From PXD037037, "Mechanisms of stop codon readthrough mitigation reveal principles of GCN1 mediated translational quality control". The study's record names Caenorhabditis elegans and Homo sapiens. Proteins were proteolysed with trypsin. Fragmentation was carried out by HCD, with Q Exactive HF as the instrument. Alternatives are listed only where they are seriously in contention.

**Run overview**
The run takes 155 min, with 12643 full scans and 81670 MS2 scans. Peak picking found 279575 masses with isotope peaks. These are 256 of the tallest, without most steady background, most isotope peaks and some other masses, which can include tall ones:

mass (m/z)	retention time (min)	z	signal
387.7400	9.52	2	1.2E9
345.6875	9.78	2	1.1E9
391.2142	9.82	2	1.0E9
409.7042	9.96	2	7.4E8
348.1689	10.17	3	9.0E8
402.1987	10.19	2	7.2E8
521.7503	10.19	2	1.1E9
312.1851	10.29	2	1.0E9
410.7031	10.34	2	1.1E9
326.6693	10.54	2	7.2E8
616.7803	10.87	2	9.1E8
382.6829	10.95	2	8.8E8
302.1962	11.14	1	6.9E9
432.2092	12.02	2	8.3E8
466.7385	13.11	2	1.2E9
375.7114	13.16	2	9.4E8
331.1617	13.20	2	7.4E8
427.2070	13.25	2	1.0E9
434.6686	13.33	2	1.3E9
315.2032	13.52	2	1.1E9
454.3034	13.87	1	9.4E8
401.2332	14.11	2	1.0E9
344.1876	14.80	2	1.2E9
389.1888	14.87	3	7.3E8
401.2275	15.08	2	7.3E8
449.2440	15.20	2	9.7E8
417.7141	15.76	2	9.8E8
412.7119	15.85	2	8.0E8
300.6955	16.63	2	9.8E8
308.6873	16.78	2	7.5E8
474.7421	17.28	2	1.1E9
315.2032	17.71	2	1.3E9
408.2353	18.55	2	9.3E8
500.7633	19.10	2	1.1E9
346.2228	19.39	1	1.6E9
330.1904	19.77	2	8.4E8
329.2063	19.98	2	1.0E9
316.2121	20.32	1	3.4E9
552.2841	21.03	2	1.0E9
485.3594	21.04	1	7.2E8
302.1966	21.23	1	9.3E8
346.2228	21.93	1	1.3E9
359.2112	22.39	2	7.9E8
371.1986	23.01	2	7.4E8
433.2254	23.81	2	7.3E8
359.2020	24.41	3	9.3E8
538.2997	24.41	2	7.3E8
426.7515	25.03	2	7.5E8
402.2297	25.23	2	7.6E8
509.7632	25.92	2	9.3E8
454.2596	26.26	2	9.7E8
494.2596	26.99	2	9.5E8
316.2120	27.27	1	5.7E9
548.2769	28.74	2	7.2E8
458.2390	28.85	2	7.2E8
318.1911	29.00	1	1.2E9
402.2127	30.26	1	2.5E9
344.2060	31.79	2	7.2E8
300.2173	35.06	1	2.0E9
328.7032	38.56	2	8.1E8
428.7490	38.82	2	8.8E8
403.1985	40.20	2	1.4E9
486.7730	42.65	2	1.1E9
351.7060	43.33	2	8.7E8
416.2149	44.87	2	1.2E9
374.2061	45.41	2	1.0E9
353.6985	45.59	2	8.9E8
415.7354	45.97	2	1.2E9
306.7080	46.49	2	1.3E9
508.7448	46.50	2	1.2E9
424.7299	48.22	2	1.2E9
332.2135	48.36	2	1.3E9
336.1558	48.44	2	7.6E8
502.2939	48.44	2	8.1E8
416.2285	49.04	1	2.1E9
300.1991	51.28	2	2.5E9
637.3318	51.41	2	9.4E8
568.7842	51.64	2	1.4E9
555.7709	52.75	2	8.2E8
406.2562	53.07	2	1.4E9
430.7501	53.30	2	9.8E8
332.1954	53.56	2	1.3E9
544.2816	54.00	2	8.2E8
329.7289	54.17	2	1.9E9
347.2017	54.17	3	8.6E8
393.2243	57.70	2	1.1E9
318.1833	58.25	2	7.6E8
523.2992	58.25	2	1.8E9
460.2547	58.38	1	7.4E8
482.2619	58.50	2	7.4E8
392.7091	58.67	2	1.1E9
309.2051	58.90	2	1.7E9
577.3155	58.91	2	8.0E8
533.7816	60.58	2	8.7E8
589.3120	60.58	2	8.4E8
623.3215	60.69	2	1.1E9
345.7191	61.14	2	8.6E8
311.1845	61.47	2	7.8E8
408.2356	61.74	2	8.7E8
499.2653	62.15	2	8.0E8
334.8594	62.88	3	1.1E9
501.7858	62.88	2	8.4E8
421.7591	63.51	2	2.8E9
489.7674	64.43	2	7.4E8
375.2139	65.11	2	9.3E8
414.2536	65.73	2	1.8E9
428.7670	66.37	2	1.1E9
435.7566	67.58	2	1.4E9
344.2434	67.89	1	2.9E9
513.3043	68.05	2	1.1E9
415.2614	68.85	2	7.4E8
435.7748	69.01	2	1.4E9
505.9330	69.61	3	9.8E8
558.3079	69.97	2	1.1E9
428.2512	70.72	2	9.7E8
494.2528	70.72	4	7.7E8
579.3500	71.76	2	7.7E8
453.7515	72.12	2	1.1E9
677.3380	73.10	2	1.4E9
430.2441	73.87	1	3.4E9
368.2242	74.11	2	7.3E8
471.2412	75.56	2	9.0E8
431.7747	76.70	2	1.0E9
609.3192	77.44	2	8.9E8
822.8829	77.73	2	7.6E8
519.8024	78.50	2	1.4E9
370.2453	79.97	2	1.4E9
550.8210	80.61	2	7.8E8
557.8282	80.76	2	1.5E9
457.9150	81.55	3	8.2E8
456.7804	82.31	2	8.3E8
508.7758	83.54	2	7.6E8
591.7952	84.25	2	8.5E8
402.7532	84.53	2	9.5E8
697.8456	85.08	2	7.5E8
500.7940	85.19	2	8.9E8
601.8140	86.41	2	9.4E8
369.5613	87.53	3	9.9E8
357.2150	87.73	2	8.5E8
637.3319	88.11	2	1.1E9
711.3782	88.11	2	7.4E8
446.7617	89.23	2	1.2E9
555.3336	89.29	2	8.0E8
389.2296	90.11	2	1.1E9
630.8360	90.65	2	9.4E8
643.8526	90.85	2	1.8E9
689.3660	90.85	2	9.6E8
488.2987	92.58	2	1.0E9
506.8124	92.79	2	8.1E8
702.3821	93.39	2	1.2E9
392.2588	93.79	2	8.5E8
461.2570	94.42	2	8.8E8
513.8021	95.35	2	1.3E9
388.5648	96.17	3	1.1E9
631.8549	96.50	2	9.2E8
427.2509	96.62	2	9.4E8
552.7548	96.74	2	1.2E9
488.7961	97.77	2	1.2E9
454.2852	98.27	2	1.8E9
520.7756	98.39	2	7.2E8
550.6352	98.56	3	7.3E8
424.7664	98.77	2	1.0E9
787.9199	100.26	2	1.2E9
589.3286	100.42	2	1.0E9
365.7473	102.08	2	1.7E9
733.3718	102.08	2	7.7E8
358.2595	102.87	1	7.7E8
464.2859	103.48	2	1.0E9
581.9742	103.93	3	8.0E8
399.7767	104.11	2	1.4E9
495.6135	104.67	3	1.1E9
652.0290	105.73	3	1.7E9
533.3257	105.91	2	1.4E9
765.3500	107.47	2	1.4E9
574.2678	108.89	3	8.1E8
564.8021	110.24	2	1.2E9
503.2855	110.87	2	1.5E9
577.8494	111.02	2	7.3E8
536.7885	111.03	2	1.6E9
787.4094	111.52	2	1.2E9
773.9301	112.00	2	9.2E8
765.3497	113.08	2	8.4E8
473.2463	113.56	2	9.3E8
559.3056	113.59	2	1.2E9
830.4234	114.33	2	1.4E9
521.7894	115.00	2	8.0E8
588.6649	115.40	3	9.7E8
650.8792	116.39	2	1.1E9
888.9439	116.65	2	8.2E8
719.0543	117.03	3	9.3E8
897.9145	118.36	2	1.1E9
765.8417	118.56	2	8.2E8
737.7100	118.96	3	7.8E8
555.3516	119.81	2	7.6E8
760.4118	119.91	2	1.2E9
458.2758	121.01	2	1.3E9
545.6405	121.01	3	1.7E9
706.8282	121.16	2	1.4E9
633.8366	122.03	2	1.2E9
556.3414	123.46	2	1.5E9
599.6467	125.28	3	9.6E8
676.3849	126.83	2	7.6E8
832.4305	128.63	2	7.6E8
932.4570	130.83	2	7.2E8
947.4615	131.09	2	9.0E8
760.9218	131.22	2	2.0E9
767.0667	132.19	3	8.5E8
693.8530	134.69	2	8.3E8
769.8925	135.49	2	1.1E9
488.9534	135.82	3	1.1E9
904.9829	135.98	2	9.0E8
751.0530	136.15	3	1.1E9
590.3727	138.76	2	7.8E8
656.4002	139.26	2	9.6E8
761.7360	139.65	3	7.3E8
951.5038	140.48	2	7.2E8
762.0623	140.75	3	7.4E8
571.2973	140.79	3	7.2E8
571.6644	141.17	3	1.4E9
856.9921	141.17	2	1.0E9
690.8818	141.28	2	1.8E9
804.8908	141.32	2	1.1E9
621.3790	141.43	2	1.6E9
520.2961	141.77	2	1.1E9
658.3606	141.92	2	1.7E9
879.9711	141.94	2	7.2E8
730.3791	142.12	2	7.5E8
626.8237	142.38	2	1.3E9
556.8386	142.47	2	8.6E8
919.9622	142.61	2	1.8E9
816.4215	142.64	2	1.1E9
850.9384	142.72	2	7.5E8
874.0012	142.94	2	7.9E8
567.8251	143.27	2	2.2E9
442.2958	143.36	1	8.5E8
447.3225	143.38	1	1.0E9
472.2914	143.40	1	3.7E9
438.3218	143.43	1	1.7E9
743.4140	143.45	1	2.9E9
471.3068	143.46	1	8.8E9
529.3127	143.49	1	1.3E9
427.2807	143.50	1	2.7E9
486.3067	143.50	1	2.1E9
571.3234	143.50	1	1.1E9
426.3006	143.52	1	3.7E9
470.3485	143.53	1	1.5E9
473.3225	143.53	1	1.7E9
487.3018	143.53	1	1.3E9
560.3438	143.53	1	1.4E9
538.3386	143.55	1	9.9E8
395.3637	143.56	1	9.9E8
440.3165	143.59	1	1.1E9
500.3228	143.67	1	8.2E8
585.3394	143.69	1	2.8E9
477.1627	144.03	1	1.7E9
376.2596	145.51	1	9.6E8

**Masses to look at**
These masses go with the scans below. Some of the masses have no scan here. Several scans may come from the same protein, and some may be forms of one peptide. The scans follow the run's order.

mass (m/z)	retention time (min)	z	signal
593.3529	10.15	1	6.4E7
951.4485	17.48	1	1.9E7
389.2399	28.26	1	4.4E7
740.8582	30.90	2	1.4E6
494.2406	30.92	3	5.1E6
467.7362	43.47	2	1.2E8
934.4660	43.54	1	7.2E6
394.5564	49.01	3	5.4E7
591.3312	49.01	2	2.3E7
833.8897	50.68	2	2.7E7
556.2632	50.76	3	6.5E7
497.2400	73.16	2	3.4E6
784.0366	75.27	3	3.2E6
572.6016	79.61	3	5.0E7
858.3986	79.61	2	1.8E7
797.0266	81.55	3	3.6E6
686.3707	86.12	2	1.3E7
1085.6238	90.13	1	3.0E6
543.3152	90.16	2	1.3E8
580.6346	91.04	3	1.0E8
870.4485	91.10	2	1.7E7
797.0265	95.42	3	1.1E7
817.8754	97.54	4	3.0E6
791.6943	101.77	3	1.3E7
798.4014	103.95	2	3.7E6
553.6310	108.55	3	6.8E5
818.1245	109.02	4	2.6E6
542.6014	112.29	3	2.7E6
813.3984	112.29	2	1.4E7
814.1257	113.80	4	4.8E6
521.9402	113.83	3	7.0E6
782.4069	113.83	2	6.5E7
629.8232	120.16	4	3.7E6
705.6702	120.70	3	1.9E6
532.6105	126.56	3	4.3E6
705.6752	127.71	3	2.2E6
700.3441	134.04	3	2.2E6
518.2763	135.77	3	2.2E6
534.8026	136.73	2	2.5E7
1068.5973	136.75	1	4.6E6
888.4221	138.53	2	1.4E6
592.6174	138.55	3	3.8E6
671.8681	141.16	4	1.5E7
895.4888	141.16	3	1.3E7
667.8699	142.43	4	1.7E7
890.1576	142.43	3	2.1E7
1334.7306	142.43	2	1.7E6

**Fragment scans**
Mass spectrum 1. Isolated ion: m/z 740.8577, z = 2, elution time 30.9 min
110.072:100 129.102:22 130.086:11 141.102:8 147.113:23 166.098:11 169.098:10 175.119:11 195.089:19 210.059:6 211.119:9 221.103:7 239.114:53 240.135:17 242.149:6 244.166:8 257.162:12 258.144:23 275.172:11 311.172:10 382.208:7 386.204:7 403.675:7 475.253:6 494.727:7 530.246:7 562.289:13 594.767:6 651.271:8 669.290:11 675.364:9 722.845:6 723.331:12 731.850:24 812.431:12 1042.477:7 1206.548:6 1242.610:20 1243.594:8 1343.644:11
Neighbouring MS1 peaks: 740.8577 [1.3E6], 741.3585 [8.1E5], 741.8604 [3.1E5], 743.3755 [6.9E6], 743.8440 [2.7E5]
Matched peaks: imm. H 110.07, b2 239.11, prec-H2O^2+ 731.85, y2-NH3 258.14, y1 147.11, y1-H2O 129.10, y11 1242.61, y5 562.29, y7 812.43, y2-H2O 257.16, y1-NH3 130.09, y12 1343.64, b6 669.29, y2 275.17, y6 675.36, a2 211.12, b6-H2O 651.27, b7^2+ 403.68, b10-H2O^2+ 530.25, y3-H2O 386.20, y9 1042.48, b2-H2O 221.10, b9-H2O^2+ 494.73, b11-H2O^2+ 594.77, y4 475.25, b11 1206.55
Candidates: {"HTSLDDHLSAEQK": 0.99}

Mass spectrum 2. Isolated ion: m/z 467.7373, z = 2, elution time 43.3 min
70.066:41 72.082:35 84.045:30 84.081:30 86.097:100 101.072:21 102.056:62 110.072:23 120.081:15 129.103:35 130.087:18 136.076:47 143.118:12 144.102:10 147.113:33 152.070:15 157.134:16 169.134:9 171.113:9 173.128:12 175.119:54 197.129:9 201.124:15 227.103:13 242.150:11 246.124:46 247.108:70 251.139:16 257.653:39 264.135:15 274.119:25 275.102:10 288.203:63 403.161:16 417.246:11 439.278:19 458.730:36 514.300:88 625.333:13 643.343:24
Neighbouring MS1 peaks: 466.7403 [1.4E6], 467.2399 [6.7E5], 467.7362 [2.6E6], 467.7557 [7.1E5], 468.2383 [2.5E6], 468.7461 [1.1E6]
Matched peaks: imm. L/I 86.10, y4 514.30, y2 288.20, imm. E 102.06, y1 175.12, imm. Y 136.08, imm. P 70.07, y4^2+ 257.65, prec-H2O^2+ 458.73, imm. E-H2O 84.05, b2-H2O 274.12, y5 643.34, a1 101.07, b3-H2O 403.16, a2 264.14, y5-H2O 625.33, EP internal 227.10, y3 417.25, b2-NH3 275.10
Candidates: {"QYEPEIR": 0.99}

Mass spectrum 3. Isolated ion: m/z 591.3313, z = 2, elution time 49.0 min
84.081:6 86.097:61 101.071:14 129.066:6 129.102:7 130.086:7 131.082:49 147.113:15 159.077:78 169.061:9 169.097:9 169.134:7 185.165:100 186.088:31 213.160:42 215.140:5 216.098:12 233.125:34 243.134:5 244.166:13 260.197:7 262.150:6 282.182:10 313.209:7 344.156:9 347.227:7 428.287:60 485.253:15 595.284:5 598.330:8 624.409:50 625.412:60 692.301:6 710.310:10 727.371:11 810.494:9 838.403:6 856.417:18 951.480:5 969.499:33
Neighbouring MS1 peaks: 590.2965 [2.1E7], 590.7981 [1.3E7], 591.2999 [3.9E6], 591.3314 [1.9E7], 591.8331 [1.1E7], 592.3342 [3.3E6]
Matched peaks: a2 185.17, imm. L/I 86.10, b2 213.16, y8 969.50, y7 856.42, y8^2+ 485.25, y1 147.11, y6 727.37, y5 598.33, y1-H2O 129.10, y1-NH3 130.09, y2 260.20, y3 347.23, imm. K-NH3 84.08, y7-H2O 838.40, y8-H2O 951.48
Candidates: {"LVLEENHSIK": 0.99}

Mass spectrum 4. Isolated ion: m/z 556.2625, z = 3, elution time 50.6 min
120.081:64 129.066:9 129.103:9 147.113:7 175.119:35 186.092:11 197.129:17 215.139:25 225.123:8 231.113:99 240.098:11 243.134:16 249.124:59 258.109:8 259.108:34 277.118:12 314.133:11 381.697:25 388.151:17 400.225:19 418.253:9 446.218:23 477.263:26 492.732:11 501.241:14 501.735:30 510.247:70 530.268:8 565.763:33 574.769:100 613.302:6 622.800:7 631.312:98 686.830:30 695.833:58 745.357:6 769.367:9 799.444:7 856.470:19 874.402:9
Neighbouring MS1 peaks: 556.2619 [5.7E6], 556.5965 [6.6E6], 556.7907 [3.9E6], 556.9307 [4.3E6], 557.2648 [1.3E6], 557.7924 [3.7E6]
Matched peaks: y9^2+ 574.77, y10^2+ 631.31, y8^2+ 510.25, imm. F 120.08, a2 249.12, y11^2+ 695.83, y1 175.12, b2-H2O 259.11, y9-H2O^2+ 565.76, y8-NH3^2+ 501.74, y11-H2O^2+ 686.83, EL-CO internal 215.14, y6^2+ 381.70, y7^2+ 446.22, b3-H2O 388.15, EL internal 243.13, b2 277.12, EQ-H2O internal 240.10, y7-NH3 874.40, y3 418.25, y12^2+ 769.37, y4-NH3 530.27, EQ internal 258.11, EL-H2O internal 225.12, y10-NH3^2+ 622.80, y6-NH3 745.36
Candidates: {"EFELEQENTESRR": 0.99}

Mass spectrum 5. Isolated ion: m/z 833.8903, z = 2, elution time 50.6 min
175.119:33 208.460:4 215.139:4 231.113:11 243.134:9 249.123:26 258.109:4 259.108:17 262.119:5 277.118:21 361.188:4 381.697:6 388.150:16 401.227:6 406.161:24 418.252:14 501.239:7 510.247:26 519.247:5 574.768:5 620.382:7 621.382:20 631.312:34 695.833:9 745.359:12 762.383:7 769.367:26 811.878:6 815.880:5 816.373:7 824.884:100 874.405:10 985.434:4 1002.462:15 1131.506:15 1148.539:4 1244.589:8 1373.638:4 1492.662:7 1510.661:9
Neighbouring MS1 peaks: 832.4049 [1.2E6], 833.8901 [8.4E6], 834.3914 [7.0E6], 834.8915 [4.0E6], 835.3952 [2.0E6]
Same neutral mass as scan 4, in a different charge state and at about the same time. The peaks in common include scan 4's y1, y3, y6^2+, y8^2+, y9^2+, y10^2+, y11^2+ and y12^2+.
Matched peaks: prec-H2O^2+ 824.88, y10^2+ 631.31, y1 175.12, y8^2+ 510.25, y12^2+ 769.37, a2 249.12, b3 406.16, b2 277.12, b2-H2O 259.11, b3-H2O 388.15, y8-NH3 1002.46, y9-NH3 1131.51, y3 418.25, y6-NH3 745.36, y7-NH3 874.41, EL internal 243.13, y11^2+ 695.83, y10-NH3 1244.59, b4-H2O 501.24, b12 1492.66, y6 762.38, y6^2+ 381.70, y3-NH3 401.23, y9^2+ 574.77, b4 519.25, EQ internal 258.11, y11-NH3 1373.64, EL-CO internal 215.14, y9 1148.54
Candidates: {"EFELEQENTESRR": 0.99}

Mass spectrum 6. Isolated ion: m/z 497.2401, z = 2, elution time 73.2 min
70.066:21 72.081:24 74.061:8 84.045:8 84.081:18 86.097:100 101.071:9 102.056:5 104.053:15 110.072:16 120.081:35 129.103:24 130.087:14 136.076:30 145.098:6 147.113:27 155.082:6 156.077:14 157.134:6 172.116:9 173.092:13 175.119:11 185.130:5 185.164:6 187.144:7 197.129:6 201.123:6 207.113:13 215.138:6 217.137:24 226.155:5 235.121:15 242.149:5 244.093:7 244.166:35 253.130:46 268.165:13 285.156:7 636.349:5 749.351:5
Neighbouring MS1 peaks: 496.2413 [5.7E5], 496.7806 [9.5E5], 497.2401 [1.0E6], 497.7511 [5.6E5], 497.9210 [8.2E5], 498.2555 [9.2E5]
Matched peaks: imm. L/I 86.10, y2 244.17, imm. F 120.08, y1 147.11, y1-H2O 129.10, a2 217.14, imm. P 70.07, imm. K-NH3 84.08, imm. M 104.05, y1-NH3 130.09, imm. Q 101.07, imm. Q-NH3 84.05, DQ internal 244.09, y6 749.35, y2-H2O 226.16
Candidates: {"MLDQFDPK": 0.90}

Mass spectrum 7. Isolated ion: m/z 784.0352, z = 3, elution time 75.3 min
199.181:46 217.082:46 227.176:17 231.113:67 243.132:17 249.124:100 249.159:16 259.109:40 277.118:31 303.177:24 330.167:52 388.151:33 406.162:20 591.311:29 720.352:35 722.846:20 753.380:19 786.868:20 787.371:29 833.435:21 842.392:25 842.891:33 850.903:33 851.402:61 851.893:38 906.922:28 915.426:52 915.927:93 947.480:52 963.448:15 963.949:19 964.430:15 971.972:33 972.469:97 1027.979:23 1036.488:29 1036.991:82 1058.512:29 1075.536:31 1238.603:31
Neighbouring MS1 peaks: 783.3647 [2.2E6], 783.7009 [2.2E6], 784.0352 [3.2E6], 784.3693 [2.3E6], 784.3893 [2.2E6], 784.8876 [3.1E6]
Matched peaks: a2 249.12, y15^2+ 13C 972.47, y14^2+ 13C 915.93, y16^2+ 13C 1036.99, y13^2+ 13C 851.40, y14^2+ 915.43, b2-H2O 259.11, y13^2+ 850.90, y13-NH3^2+ 13C 842.89, y15^2+ 971.97, b3-H2O 388.15, b2 277.12, y12^2+ 13C 787.37, y16^2+ 1036.49, y13-NH3^2+ 842.39, y16-NH3^2+ 1027.98, y12^2+ 786.87, b3 406.16, y15-NH3^2+ 13C 963.95, y15-NH3^2+ 963.45
Candidates: {"EFELEQENTESRREYFNK selected as M+2": 0.90}

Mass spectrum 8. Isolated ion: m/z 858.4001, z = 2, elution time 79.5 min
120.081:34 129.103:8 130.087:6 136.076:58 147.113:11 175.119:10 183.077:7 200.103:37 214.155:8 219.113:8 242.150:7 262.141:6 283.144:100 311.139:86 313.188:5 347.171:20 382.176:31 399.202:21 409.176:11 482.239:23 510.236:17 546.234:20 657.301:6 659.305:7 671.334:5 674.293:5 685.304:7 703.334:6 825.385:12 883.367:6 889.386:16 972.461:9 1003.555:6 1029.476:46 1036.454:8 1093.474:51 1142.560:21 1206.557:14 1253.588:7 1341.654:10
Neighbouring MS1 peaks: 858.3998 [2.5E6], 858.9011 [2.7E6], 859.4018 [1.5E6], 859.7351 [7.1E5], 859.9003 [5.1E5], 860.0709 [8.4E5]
Matched peaks: a2 283.14, b2 311.14, imm. Y 136.08, y9 1093.47, y9-CH4SO 1029.48, AQ internal 200.10, imm. F 120.08, b3 382.18, a4 482.24, y10-CH4SO 1142.56, FAQ internal 347.17, y4 546.23, b4 510.24, y7 889.39, y10 1206.56, y7-CH4SO 825.39, y3 409.18, y1 147.11, y12-CH4SO 1341.65, FA internal 219.11, QI-CO internal 214.16, y1-H2O 129.10, y8 1036.45, y11-NH3^2+ 659.31, QI internal 242.15, y1-NH3 130.09, y12^2+ 703.33, y2 262.14, y5 674.29, AQI internal 313.19, y12-CH4SO^2+ 671.33
Candidates: {"YFAQIGFSQQHM[+15.9949]DK": 0.99}

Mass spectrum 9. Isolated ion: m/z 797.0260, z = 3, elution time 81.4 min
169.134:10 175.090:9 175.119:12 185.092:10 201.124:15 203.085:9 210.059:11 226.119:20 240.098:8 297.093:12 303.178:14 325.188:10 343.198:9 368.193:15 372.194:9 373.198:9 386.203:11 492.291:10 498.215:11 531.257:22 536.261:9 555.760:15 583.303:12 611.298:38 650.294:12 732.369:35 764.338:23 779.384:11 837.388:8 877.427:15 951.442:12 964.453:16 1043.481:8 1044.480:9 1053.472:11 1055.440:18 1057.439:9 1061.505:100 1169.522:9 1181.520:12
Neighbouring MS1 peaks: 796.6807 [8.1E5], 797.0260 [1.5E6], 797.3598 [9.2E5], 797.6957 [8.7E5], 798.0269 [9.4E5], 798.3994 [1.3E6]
Matched peaks: y9 1061.51, b6 611.30, y6 764.34, y9^2+ 531.26, y8 964.45, y7 877.43, SL internal 201.12, y2 303.18, y1 175.12, y5 650.29, a6 583.30, b11 1181.52, b10 1053.47, b5 498.22, PS internal 185.09, y9-NH3 1044.48, b2 203.09, a2 175.09, b8 837.39
Candidates: {"MAASHLPESEQM[+15.9949]PSLNSMEQR": 0.99}

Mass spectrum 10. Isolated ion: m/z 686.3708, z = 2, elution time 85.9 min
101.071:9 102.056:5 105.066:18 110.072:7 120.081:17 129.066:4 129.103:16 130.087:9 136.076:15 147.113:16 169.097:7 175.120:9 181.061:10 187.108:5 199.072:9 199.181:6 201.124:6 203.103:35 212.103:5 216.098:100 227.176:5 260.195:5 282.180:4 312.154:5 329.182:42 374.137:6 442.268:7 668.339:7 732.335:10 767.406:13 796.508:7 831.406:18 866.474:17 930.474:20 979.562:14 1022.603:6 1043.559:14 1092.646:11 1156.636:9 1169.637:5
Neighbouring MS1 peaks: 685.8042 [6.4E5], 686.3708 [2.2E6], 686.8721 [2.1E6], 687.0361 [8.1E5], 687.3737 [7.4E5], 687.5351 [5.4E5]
Matched peaks: b2 216.10, b3 329.18, y2 203.10, y8 930.47, y7 831.41, y8-CH4SO 866.47, y9-CH4SO 979.56, y9 1043.56, y7-CH4SO 767.41, y10-CH4SO 1092.65, y6 732.34, imm. Q 101.07, b2-NH3 199.07, y10 1156.64, y6-CH4SO 668.34, b4 442.27, b7 796.51, PEM[+15.9949] internal 374.14, b9 1022.60, LL-CO internal 199.18, LL internal 227.18, b10 1169.64, b3-NH3 312.15, imm. E 102.06
Candidates: {"SQLLVVRPEM[+15.9949]PS": 0.99}

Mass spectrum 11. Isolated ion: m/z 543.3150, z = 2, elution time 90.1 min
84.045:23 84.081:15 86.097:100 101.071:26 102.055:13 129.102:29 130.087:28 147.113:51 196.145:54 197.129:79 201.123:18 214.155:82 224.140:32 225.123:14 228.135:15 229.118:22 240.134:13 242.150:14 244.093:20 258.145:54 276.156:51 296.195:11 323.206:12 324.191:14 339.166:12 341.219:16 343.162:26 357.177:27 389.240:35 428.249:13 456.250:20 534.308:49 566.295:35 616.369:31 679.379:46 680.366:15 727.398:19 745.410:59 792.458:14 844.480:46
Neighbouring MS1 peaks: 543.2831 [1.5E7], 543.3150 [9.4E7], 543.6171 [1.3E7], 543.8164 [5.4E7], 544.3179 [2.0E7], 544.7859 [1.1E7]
Matched peaks: imm. L/I 86.10, a2 214.16, y6 745.41, y2-H2O 258.15, y2 276.16, y1 147.11, prec-H2O^2+ 534.31, b6-H2O 679.38, y7 844.48, y3 389.24, b5-H2O 566.30, b2-H2O 224.14, y5 616.37, y1-H2O 129.10, y1-NH3 130.09, ENL internal 357.18, a1 101.07, VEN internal 343.16, imm. E-H2O 84.05, VE internal 229.12, EN internal 244.09, LVEN internal 456.25, y6-H2O 727.40, VE-CO internal 201.12, b3 341.22, NL internal 228.14, imm. K-NH3 84.08, b6-NH3 680.37, b2 242.15, b2-NH3 225.12, b3-NH3 324.19, b7-H2O 792.46, imm. E 102.06, b3-H2O 323.21, ENL-H2O internal 339.17
Candidates: {"QLVENLIEK": 0.99}

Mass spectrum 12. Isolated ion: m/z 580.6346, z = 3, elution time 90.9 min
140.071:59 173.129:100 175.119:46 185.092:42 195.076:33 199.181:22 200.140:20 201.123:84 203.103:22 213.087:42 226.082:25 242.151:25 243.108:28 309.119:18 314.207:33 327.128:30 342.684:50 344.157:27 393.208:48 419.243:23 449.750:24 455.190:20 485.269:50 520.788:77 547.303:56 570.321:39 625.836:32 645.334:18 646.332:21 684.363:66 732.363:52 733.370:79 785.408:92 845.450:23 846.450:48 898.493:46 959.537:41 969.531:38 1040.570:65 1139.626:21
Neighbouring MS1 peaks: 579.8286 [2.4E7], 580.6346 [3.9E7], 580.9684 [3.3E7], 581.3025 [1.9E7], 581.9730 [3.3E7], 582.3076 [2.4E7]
Matched peaks: y6 785.41, y9^2+ 520.79, y5 684.36, y9 1040.57, y4 547.30, y5^2+ 342.68, y8^2+ 485.27, y6^2+ 393.21, y1 175.12, y7 898.49, b2-H2O 213.09, y10^2+ 570.32, y8 969.53, y11-NH3^2+ 625.84, b3-H2O 327.13, NQ internal 243.11, TNQ internal 344.16, VAA internal 242.15, y7^2+ 449.75, y3 419.24, a2 203.10, y10 1139.63, b4-H2O 455.19
Candidates: {"ETNQQVAALTHQMIR": 0.99}

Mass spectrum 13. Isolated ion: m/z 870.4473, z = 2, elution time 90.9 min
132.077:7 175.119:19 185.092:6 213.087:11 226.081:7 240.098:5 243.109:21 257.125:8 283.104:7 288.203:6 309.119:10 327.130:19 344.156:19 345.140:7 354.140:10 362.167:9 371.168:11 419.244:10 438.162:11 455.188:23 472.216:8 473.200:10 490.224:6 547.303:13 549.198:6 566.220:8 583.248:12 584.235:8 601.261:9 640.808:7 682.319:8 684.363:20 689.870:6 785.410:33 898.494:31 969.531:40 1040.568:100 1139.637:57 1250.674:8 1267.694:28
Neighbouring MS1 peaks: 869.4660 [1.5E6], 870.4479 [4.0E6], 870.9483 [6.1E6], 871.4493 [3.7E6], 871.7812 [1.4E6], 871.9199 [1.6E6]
Same neutral mass as scan 12, at another charge and at about the same time. Shared peaks include scan 12's y3, y4, y5, y6, y7, y8, y9 and y10.
Matched peaks: y9 1040.57, y10 1139.64, y8 969.53, y6 785.41, y7 898.49, y11 1267.69, b4-H2O 455.19, NQ internal 243.11, y5 684.36, b3-H2O 327.13, TNQ internal 344.16, y1 175.12, y4 547.30, b5-H2O 583.25, NQQ internal 371.17, b2-H2O 213.09, b4 473.20, y3 419.24, b5 601.26, TNQQ internal 472.22, b6-H2O 682.32, b5-NH3 584.24, y11-NH3 1250.67, QQ internal 257.13, b3 345.14, y12-NH3^2+ 689.87, y2 288.20
Candidates: {"ETNQQVAALTHQMIR": 0.99}

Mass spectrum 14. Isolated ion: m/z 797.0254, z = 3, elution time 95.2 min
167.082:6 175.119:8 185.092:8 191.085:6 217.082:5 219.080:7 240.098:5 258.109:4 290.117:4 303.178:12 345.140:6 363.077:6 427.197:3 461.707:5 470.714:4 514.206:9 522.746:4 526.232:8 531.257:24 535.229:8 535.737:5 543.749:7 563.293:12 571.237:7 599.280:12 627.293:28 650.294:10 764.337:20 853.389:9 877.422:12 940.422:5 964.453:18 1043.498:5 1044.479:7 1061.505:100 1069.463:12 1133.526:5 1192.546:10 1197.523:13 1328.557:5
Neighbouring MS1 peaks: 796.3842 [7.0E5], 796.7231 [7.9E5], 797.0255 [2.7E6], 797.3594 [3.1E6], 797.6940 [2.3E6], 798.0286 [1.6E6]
The same precursor as scan 9, but 14 min later. A modification may sit on another residue here, which would move the fragments between the two sites. Shared peaks include that scan's y1, y2, y5, y6, y7, y8, y9 and y9^2+.
Matched peaks: y9 1061.51, b6 627.29, y9^2+ 531.26, y6 764.34, y8 964.45, b11 1197.52, y7 877.42, y2 303.18, b10 1069.46, b6-CH4SO 563.29, y5 650.29, y10 1192.55, b8 853.39, b5 514.21, y1 175.12, b10-H2O^2+ 526.23, PS internal 185.09, b2 219.08, y9-NH3 1044.48, PESEQ internal 571.24, a2 191.09, PS-H2O internal 167.08, SEQ internal 345.14, ES internal 217.08, b11-CH4SO 1133.53, b12 1328.56, b9-H2O^2+ 461.71, b9 940.42, EQ-H2O internal 240.10, y9-H2O 1043.50, b9^2+ 470.71, EQ internal 258.11, b3 290.12, y9-NH3^2+ 522.75, b8^2+ 427.20
Candidates: {"M[+15.9949]AASHLPESEQMPSLNSMEQR": 0.99}

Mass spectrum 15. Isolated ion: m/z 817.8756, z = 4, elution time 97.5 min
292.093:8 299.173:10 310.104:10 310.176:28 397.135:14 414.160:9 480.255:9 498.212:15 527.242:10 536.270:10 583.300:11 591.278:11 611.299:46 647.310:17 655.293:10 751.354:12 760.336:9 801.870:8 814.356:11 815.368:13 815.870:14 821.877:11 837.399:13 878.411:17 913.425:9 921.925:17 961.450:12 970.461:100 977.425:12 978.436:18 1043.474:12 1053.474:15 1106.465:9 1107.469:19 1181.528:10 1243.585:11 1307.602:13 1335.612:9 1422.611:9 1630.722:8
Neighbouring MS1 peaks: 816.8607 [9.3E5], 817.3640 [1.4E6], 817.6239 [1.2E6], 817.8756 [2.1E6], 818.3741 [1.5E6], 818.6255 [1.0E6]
Matched peaks: y16^2+ 970.46, b6 611.30, y2 310.18, y16^3+ 647.31, y15^2+ 921.93, y14^2+ 878.41, b10 1053.47, b5 498.21, b8 837.40, y6-NH3 751.35, y16-H2O^2+ 961.45, a6 583.30, b11^2+ 591.28, y13^2+ 821.88, b11 1181.53, b10^2+ 527.24, y5 655.29, y15-NH3^2+ 913.43
Candidates: {"MAASHLPESEQM[+15.9949]PSLNSMEQRELSEEYK selected as M+1": 0.90}

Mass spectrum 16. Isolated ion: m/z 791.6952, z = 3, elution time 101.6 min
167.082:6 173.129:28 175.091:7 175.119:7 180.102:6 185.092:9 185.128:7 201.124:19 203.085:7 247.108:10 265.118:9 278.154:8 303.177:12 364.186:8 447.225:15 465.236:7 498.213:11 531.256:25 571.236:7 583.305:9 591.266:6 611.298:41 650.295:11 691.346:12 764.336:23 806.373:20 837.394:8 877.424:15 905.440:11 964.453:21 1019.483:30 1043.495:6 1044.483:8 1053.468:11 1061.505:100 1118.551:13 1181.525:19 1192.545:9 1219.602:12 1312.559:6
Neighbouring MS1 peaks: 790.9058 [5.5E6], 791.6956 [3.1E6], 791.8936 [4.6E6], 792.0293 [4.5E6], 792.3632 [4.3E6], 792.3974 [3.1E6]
Compared with scan 14, this peptide measures about 15.99 Da lighter. Recurring here: scan 14's y2, y5, y6, y7, y8, y9, y9^2+ and y10. Moved by the same mass: that scan's b2 to 203.09, b5 to 498.21, b6 to 611.30, b8 to 837.39, b10 to 1053.47.
Matched peaks: y9 1061.51, b6 611.30, SL-CO internal 173.13, y9^2+ 531.26, y6 764.34, y8 964.45, b11 1181.53, SL internal 201.12, y7 877.42, y2 303.18, b10 1053.47, b5 498.21, y5 650.30, y10 1192.55, PS internal 185.09, a6 583.31, b8 837.39, y9-NH3 1044.48, y1 175.12, a2 175.09, b2 203.09, PESEQ internal 571.24, b12 1312.56, y9-H2O 1043.50, PS-H2O internal 167.08, b11^2+ 591.27
Candidates: {"MAASHLPESEQMPSLNSMEQR": 0.99}

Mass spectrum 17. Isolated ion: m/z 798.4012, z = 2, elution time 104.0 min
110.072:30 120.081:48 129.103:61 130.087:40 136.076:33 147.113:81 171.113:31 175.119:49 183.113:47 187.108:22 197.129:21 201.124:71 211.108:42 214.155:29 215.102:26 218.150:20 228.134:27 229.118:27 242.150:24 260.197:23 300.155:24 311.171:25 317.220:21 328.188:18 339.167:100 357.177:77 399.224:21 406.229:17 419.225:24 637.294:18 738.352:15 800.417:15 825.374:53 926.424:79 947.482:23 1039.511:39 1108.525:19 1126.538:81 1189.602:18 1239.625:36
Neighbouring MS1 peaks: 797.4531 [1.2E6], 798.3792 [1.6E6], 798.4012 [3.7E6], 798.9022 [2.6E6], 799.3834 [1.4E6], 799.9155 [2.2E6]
Matched peaks: b3-H2O 339.17, y10 1126.54, y1 147.11, y8 926.42, b3 357.18, a2 201.12, y1-H2O 129.10, y7 825.37, b2-H2O 211.11, y1-NH3 130.09, y9 1039.51, y11 1239.63, QL-CO internal 214.16, b2 229.12, VQ internal 228.13, y4 419.23, QL internal 242.15, y10-H2O 1108.53, y5 637.29
Candidates: {"EVQLSLTSTW[+31.9898]GSQK": 0.90}

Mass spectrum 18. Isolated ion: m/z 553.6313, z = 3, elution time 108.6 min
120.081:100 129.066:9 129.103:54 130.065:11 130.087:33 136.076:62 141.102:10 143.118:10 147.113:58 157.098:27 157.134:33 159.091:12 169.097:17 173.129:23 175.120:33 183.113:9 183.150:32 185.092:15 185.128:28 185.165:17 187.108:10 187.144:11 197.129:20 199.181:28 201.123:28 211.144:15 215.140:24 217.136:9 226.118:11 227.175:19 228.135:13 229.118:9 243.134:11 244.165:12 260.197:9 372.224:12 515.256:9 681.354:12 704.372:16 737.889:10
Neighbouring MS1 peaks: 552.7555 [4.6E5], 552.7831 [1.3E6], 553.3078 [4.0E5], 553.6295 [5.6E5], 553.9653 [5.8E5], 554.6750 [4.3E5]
Matched peaks: y1 175.12, a2 157.10, y5 704.37, b2 185.09, y10^2+ 681.35, imm. W 159.09, y3-NH3 372.22, y11^2+ 737.89
Candidates: {"SPILEETK[+57.0215]EWTLR": 0.35, "another sequence or form": 0.65}

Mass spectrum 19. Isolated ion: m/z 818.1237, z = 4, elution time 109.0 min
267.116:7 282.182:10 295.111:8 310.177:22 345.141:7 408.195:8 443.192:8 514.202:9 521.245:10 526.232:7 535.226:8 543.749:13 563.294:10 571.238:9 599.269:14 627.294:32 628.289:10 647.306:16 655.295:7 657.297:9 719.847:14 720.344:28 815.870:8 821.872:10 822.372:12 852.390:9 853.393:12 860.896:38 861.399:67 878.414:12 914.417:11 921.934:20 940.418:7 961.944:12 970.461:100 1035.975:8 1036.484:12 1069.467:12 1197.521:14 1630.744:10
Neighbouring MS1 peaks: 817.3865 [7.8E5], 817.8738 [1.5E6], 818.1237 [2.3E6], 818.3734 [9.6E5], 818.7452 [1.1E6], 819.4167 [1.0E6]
Matched peaks: y16^2+ 970.46, b16-H2O^2+ 861.40, b6 627.29, y2 310.18, y15^2+ 921.93, y16^3+ 647.31, b11^2+ 599.27, b11 1197.52, b8 853.39, y8-NH3 1036.48, y14^2+ 878.41, b10 1069.47, y16-NH3^2+ 961.94, y13^2+ 13C 822.37, b6-CH4SO 563.29, y13^2+ 821.87, PESEQ internal 571.24, b5 514.20, b10^2+ 535.23, y17^2+ 1035.98, b10-H2O^2+ 526.23, b9 940.42, SEQ internal 345.14, y5 655.30
Candidates: {"M[+15.9949]AASHLPESEQMPSLNSMEQRELSEEYK selected as M+2": 0.85, "MAASH[+15.9949]LPESEQMPSLNSMEQRELSEEYK selected as M+2": 0.05}

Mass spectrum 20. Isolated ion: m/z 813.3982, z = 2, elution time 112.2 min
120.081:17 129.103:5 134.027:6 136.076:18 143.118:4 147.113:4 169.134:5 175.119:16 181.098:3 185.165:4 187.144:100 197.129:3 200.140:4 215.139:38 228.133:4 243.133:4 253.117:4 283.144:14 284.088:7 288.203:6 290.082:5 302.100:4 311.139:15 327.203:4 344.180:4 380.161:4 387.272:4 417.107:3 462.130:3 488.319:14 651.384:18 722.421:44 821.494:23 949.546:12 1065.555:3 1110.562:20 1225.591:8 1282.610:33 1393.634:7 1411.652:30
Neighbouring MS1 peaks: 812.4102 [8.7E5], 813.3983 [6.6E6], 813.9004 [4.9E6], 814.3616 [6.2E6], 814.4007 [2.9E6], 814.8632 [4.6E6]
Matched peaks: a2 187.14, y6 722.42, b2 215.14, y11 1282.61, y12 1411.65, y7 821.49, y9 1110.56, y5 651.38, imm. Y 136.08, y1 175.12, y4 488.32, y10 1225.59, y12-H2O 1393.63, EGD-H2O internal 284.09, y2 288.20, C[+57.0215]Q[+0.9840] internal 290.08, EGD internal 302.10, y3 387.27, LE internal 243.13, b3 344.18, b2-H2O 197.13, EGDC[+57.0215] internal 462.13
Candidates: {"TLEGDC[+57.0215]Q[+0.9840]VAYTVIR": 0.98}

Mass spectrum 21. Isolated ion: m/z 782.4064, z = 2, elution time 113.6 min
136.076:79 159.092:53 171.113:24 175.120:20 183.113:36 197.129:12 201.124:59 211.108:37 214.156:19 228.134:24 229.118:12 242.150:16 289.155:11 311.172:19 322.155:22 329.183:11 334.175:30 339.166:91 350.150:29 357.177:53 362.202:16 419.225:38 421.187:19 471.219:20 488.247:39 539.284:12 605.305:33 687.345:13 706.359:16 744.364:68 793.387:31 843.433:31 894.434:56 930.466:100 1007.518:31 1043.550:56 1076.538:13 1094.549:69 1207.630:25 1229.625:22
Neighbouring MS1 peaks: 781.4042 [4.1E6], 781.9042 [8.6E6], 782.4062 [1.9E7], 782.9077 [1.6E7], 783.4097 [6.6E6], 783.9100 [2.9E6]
Against scan 17, this peptide measures about 31.99 Da lighter. The peaks in common include that scan's b2, b3 and y4. Shifted by that mass: scan 17's y5 to 605.31, y7 to 793.39, y8 to 894.43, y9 to 1007.52, y10 to 1094.55.
Matched peaks: b3-H2O 339.17, y10 1094.55, a2 201.12, y8 894.43, imm. W 159.09, b3 357.18, y4 419.23, b2-H2O 211.11, y5 605.31, y7 793.39, y9 1007.52, y11 1207.63, VQ internal 228.13, QL-CO internal 214.16, QL internal 242.15, y3 362.20, y6 706.36, y10-H2O 1076.54, b2 229.12, b5-H2O 539.28, a3 329.18
Candidates: {"EVQLSLTSTWGSQK": 0.99}

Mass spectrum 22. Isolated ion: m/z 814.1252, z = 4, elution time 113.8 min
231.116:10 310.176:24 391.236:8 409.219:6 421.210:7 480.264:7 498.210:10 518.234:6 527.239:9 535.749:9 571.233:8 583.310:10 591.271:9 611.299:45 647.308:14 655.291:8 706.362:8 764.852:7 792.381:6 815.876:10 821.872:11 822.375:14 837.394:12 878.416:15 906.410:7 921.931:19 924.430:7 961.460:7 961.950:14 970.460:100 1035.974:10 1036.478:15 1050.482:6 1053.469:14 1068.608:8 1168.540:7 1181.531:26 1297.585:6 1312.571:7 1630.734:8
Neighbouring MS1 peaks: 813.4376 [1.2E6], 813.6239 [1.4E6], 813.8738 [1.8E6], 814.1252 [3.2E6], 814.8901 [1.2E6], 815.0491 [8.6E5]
Matched peaks: y16^2+ 970.46, b6 611.30, b11 1181.53, y2 310.18, y15^2+ 921.93, y14^2+ 878.42, y17^2+ 13C 1036.48, y13^2+ 13C 822.38, b10 1053.47, y16^3+ 647.31, y16-NH3^2+ 961.95, b8 837.39, y13^2+ 821.87, y17^2+ 1035.97, b5 498.21, b11^2+ 591.27, b10^2+ 527.24, PESEQ internal 571.23, y5 655.29, y16-H2O^2+ 961.46, b9 924.43, y3-H2O 421.21, b12 1312.57, y12^2+ 764.85, b9-H2O 906.41, ASHL internal 409.22, b10-H2O^2+ 518.23
Candidates: {"MAASHLPESEQMPSLNSMEQRELSEEYK selected as M+2": 0.90}

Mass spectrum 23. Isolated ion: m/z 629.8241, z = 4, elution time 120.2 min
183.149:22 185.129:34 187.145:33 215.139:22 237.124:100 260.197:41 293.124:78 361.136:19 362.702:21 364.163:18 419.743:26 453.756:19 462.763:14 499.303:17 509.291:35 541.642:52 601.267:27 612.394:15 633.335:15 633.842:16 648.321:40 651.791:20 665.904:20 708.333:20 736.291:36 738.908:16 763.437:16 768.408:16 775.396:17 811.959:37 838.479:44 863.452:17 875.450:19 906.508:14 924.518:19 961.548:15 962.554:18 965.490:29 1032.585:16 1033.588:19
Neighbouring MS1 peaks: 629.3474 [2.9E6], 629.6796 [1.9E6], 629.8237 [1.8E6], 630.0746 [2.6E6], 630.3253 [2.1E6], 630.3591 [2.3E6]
Matched peaks: y2 260.20, y6 648.32, a2 187.15, y17^2+ 965.49, b2 215.14, b13^2+ 708.33, TGSD internal 361.14, y8 875.45, y15^2+ 863.45
Candidates: {"ITGSDIGFHSREDIINIGSEDLK": 0.90}

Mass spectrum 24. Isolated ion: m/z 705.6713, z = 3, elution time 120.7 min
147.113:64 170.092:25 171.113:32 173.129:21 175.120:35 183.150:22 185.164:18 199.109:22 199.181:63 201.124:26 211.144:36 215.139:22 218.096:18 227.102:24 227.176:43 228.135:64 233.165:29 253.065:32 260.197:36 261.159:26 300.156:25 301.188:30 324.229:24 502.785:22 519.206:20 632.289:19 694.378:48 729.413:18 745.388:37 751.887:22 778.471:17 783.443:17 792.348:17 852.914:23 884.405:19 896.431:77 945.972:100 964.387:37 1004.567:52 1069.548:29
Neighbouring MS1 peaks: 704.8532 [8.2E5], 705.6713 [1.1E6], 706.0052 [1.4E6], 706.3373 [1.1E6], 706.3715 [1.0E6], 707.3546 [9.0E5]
Matched peaks: y1 147.11, y8 1004.57, b8 964.39, y2 260.20, y8^2+ 502.79, PEYE internal 519.21, PEYEL internal 632.29, a2 218.10, y6 778.47, b6 792.35
Candidates: {"NMDRQFN[+0.9840]GM[+15.9949]PEYELLIK": 0.80, "another sequence or form": 0.20}

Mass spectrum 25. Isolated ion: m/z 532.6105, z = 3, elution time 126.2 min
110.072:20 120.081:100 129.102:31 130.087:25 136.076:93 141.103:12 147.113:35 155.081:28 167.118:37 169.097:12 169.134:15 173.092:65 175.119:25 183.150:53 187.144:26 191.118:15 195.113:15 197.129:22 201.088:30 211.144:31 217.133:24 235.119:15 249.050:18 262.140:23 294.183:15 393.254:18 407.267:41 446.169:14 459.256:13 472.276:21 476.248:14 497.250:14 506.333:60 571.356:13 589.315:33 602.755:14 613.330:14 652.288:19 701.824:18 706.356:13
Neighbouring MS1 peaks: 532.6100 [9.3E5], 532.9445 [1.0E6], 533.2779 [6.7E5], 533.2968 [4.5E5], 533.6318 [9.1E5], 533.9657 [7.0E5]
Matched peaks: imm. F 120.08, a2 173.09, y1 147.11, y9^2+ 589.32, y1-H2O 129.10, b2 201.09, y1-NH3 130.09, y2 262.14, y4 472.28, PFEK[+57.0215]F internal 706.36
Candidates: {"AEFAPFEK[+57.0215]FPLDK": 0.35, "another sequence or form": 0.65}

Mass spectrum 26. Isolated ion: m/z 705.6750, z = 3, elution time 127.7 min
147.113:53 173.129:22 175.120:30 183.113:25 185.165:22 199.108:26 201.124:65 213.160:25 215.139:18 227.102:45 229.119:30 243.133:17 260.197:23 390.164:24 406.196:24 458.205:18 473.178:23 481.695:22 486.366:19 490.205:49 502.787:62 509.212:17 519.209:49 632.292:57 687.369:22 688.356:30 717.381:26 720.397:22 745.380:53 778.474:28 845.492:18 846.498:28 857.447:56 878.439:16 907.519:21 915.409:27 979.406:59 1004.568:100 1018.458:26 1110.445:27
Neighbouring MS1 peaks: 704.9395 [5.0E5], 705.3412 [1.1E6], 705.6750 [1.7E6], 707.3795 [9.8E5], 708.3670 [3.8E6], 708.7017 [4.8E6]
Matched peaks: y8 1004.57, y8^2+ 502.79, b8 979.41, PEYEL internal 632.29, PEYELL internal 745.38, y1 147.11, b8^2+ 490.21, PEYE internal 519.21, y6 778.47, b9 1110.45, b8-CH4SO 915.41, YEL internal 406.20, PEY internal 390.16, y2 260.20, b8-NH3^2+ 481.70, y7 907.52, y4 486.37
Candidates: {"NM[+15.9949]DRQFNGMPEYELLIK selected as M+1": 0.90}

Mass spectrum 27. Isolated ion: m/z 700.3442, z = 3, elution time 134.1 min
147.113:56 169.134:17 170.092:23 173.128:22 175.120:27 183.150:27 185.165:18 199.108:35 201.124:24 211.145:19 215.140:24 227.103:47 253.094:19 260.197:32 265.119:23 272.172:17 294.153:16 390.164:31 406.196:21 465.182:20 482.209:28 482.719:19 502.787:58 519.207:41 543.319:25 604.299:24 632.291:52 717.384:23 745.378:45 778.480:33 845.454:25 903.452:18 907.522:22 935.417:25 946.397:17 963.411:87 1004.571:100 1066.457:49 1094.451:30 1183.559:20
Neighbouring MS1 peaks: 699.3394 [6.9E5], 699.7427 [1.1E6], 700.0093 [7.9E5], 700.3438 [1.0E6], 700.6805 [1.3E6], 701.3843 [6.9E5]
Matched peaks: y8 1004.57, b8 963.41, y8^2+ 502.79, y1 147.11, PEYEL internal 632.29, a9 1066.46, PEYELL internal 745.38, PEYE internal 519.21, y2 260.20, PEY internal 390.16, b9 1094.45, b8^2+ 482.21, a8 935.42, y7 907.52, YEL internal 406.20
Candidates: {"NMDRQFNGMPEYELLIK selected as M+1": 0.90}

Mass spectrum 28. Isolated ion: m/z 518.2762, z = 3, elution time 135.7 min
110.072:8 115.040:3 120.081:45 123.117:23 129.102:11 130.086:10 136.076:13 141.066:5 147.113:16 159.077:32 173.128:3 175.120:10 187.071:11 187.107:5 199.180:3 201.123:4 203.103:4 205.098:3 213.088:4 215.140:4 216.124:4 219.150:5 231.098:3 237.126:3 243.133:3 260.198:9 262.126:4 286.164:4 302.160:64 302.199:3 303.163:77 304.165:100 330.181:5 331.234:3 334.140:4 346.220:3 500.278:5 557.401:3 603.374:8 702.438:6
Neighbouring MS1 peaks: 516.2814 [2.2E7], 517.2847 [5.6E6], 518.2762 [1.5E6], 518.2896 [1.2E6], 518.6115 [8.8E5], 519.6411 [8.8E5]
Matched peaks: a2 159.08, y1 147.11, imm. Y 136.08, y1-H2O 129.10, b2 187.07, y1-NH3 130.09, y2 260.20, y5 557.40, y3 331.23
Candidates: {"DAETTYEK[+58.0055]ILALK": 0.35, "another sequence or form": 0.65}

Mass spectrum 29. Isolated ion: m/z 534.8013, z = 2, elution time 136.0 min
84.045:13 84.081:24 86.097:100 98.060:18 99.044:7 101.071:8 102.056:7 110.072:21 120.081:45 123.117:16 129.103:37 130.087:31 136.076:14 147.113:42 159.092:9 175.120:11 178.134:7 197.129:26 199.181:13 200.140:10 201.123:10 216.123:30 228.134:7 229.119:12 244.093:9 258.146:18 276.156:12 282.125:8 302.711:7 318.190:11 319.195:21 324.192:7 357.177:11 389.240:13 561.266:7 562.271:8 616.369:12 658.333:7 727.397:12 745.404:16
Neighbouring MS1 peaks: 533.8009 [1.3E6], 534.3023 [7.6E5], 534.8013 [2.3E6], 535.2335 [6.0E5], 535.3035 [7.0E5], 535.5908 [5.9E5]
Against scan 11, this peptide measures about 17.03 Da lighter. The peaks in common include scan 11's y1, y2, y3, y5 and y6. Moved by the same mass: that scan's b3 to 324.19.
Matched peaks: imm. L/I 86.10, y1 147.11, y1-H2O 129.10, y1-NH3 130.09, a2 197.13, imm. K-NH3 84.08, y2-H2O 258.15, y6 745.40, a1 84.05, y3 389.24, y2 276.16, VE internal 229.12, y6-H2O 727.40, y5 616.37, ENL internal 357.18, NL-CO internal 200.14, VE-CO internal 201.12, EN internal 244.09, imm. Q 101.07, imm. E 102.06, b3 324.19, NL internal 228.13
Candidates: {"[-17.0265]-QLVENLIEK": 0.99}

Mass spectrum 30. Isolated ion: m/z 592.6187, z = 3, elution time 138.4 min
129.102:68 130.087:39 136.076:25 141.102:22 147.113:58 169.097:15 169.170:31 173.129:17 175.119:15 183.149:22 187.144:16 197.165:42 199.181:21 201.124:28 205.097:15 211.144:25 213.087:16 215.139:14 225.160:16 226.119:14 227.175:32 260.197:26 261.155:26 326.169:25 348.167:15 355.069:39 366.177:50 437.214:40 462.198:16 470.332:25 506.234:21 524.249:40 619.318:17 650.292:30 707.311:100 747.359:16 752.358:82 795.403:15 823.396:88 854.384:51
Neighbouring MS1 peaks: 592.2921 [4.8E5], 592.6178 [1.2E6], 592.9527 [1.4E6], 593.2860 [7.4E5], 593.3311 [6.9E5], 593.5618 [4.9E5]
Matched peaks: y6 707.31, b8 823.40, b7 752.36, y1-H2O 129.10, y1 147.11, y7 854.38, b3 366.18, b4 437.21, b5 524.25, y1-NH3 130.09, y5 650.29, a2 201.12, y2 261.16, b5-H2O 506.23, b6-H2O 619.32, y3-NH3 462.20, a8 795.40, b3-H2O 348.17, FG internal 205.10
Candidates: {"DLHASLDAVFGGNW[+31.9898]NK": 0.90}

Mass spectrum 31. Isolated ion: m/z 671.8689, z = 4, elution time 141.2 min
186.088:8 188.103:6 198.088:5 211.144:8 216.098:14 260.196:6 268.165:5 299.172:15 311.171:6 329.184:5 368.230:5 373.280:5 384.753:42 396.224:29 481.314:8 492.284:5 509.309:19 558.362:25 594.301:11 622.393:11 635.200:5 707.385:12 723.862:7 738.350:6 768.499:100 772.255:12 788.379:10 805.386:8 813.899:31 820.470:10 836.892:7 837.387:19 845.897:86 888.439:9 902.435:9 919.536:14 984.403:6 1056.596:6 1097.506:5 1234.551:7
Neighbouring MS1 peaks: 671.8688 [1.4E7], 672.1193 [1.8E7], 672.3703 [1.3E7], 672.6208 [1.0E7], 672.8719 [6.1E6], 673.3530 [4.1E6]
Matched peaks: y7 768.50, b14^2+ 845.90, y7^2+ 384.75, PLGQ internal 396.22, y5 558.36, PLGQI internal 509.31, b14-NH3^2+ 837.39, LGQ internal 299.17, b2 216.10, b8 919.54, b6 707.39, b5 594.30, PLGQIL internal 622.39, b7 820.47, b13^2+ 788.38, b15^2+ 902.44, LP internal 211.14, GQ internal 186.09, b14-H2O^2+ 836.89, b12^2+ 723.86, b3-H2O 311.17, b9 1056.60, a2 188.10, y2 260.20, y3 373.28, PLG internal 268.17, b2-H2O 198.09, b3 329.18
Candidates: {"NTIQHILVHM[+15.9949]ENEDILPLGQILK": 0.99}

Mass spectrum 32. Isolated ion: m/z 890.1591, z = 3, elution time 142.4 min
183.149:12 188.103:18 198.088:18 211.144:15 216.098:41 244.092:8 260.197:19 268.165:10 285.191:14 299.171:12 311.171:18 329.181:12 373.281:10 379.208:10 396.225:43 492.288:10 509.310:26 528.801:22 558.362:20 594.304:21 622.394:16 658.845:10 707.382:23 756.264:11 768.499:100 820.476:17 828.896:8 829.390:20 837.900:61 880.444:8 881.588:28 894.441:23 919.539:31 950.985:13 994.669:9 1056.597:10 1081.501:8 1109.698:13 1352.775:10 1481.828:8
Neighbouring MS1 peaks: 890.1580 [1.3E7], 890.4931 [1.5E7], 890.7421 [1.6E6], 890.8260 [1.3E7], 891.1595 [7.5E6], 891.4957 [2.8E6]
Against scan 31, the neutral mass is about 15.99 Da lighter. Recurring here: scan 31's b6, b7, b8, b9, y2, y3, y5 and y7. Shifted by that mass, divided by the ion's charge: scan 31's b14^2+ to 837.90, b15^2+ to 894.44.
Matched peaks: y7 768.50, b14^2+ 837.90, PLGQ internal 396.23, b2 216.10, b8 919.54, y8 881.59, PLGQI internal 509.31, b15^2+ 894.44, b6 707.38, b9^2+ 528.80, b5 594.30, b14-NH3^2+ 829.39, y5 558.36, y2 260.20, a2 188.10, b3-H2O 311.17, b2-H2O 198.09, b7 820.48, PLGQIL internal 622.39, LP internal 211.14, b16^2+ 950.99, y10 1109.70, b3 329.18, LP-CO internal 183.15, LGQ internal 299.17, b11^2+ 658.85, y3 373.28, y12 1352.78, PLG internal 268.17, IQH internal 379.21, b9 1056.60, y9 994.67, b14-H2O^2+ 828.90, y13 1481.83, EN internal 244.09
Candidates: {"NTIQHILVHMENEDILPLGQILK": 0.99}

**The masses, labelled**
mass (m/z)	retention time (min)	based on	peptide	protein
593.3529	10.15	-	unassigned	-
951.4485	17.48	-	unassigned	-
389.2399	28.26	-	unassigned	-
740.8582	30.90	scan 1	HTSLDDHLSAEQK	faxc-2
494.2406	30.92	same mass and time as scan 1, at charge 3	HTSLDDHLSAEQK	faxc-2
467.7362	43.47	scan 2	QYEPEIR	vit-2 (or a close relative)
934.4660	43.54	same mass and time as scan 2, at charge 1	QYEPEIR	vit-2 (or a close relative)
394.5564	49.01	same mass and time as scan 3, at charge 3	LVLEENHSIK	vit-2 (or a close relative)
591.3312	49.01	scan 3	LVLEENHSIK	vit-2 (or a close relative)
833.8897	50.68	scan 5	EFELEQENTESRR	vit-2 (or a close relative)
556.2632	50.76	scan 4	EFELEQENTESRR	vit-2 (or a close relative)
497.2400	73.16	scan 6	MLDQFDPK	faxc-2
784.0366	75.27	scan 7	EFELEQENTESRREYFNK selected as M+2	vit-2
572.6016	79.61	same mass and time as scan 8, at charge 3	YFAQIGFSQQHM[+15.9949]DK	vit-2 (or a close relative)
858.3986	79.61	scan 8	YFAQIGFSQQHM[+15.9949]DK	vit-2 (or a close relative)
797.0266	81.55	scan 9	MAASHLPESEQM[+15.9949]PSLNSMEQR	vit-2
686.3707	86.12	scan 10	SQLLVVRPEM[+15.9949]PS	vit-2 (or a close relative)
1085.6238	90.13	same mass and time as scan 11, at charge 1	QLVENLIEK	vit-2
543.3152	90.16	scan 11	QLVENLIEK	vit-2
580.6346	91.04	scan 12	ETNQQVAALTHQMIR	vit-2 (or a close relative)
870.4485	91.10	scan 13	ETNQQVAALTHQMIR	vit-2 (or a close relative)
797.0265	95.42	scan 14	M[+15.9949]AASHLPESEQMPSLNSMEQR	vit-2
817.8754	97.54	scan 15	MAASHLPESEQM[+15.9949]PSLNSMEQRELSEEYK selected as M+1	vit-2
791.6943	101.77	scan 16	MAASHLPESEQMPSLNSMEQR	vit-2
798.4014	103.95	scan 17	EVQLSLTSTW[+31.9898]GSQK	vit-2 (or a close relative)
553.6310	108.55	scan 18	SPILEETK[+57.0215]EWTLR (only a guess)	vit-2 (or a close relative), if the peptide is right
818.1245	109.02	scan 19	M[+15.9949]AASHLPESEQMPSLNSMEQRELSEEYK selected as M+2 (site uncertain)	vit-2
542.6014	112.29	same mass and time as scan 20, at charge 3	TLEGDC[+57.0215]Q[+0.9840]VAYTVIR	vit-2 (or a close relative)
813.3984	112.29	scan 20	TLEGDC[+57.0215]Q[+0.9840]VAYTVIR	vit-2 (or a close relative)
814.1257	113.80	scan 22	MAASHLPESEQMPSLNSMEQRELSEEYK selected as M+2	vit-2
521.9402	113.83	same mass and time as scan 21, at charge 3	EVQLSLTSTWGSQK	vit-2 (or a close relative)
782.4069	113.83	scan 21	EVQLSLTSTWGSQK	vit-2 (or a close relative)
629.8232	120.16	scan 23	ITGSDIGFHSREDIINIGSEDLK	faxc-2
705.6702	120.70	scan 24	NMDRQFN[+0.9840]GM[+15.9949]PEYELLIK (uncertain)	vit-2, if the peptide is right
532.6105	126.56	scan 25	AEFAPFEK[+57.0215]FPLDK (only a guess)	vit-2 (or a close relative), if the peptide is right
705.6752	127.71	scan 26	NM[+15.9949]DRQFNGMPEYELLIK selected as M+1	vit-2
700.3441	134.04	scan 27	NMDRQFNGMPEYELLIK selected as M+1	vit-2
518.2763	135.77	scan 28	DAETTYEK[+58.0055]ILALK (only a guess)	vit-2 (or a close relative), if the peptide is right
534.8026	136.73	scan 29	[-17.0265]-QLVENLIEK	vit-2
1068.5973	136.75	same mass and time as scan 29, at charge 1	[-17.0265]-QLVENLIEK	vit-2
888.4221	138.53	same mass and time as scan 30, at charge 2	DLHASLDAVFGGNW[+31.9898]NK	vit-2 (or a close relative)
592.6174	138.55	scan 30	DLHASLDAVFGGNW[+31.9898]NK	vit-2 (or a close relative)
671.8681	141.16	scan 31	NTIQHILVHM[+15.9949]ENEDILPLGQILK	vit-2
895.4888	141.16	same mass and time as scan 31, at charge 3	NTIQHILVHM[+15.9949]ENEDILPLGQILK	vit-2
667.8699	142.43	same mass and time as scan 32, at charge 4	NTIQHILVHMENEDILPLGQILK	vit-2
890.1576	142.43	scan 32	NTIQHILVHMENEDILPLGQILK	vit-2
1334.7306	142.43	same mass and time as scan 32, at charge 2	NTIQHILVHMENEDILPLGQILK	vit-2

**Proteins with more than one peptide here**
- Scans 1, 6 and 23: 3 peptides of Failed axon connections homolog (faxc-2, Q9NAG5). These scans cover residues 133-145, 174-181 and 206-228 of its 321 residues.
- Scans 2, 3, 4, 5, 7, 8, 9, 10, 11, 12, 13, 14, 15, 16, 17, 19, 20, 21, 22, 26, 27, 29, 30, 31 and 32: 15 peptides of Vitellogenin-2 (vit-2, P05690). These scans cover residues 77-104, 180-193, 277-286, 402-424, 571-577, 604-618, 686-715, 789-797, 1048-1065, 1129-1140, 1152-1165 and 1187-1203 of its 1613 residues. 9 of the peptides could also come from a close relative. Scans 18, 24, 25 and 28 may belong here too.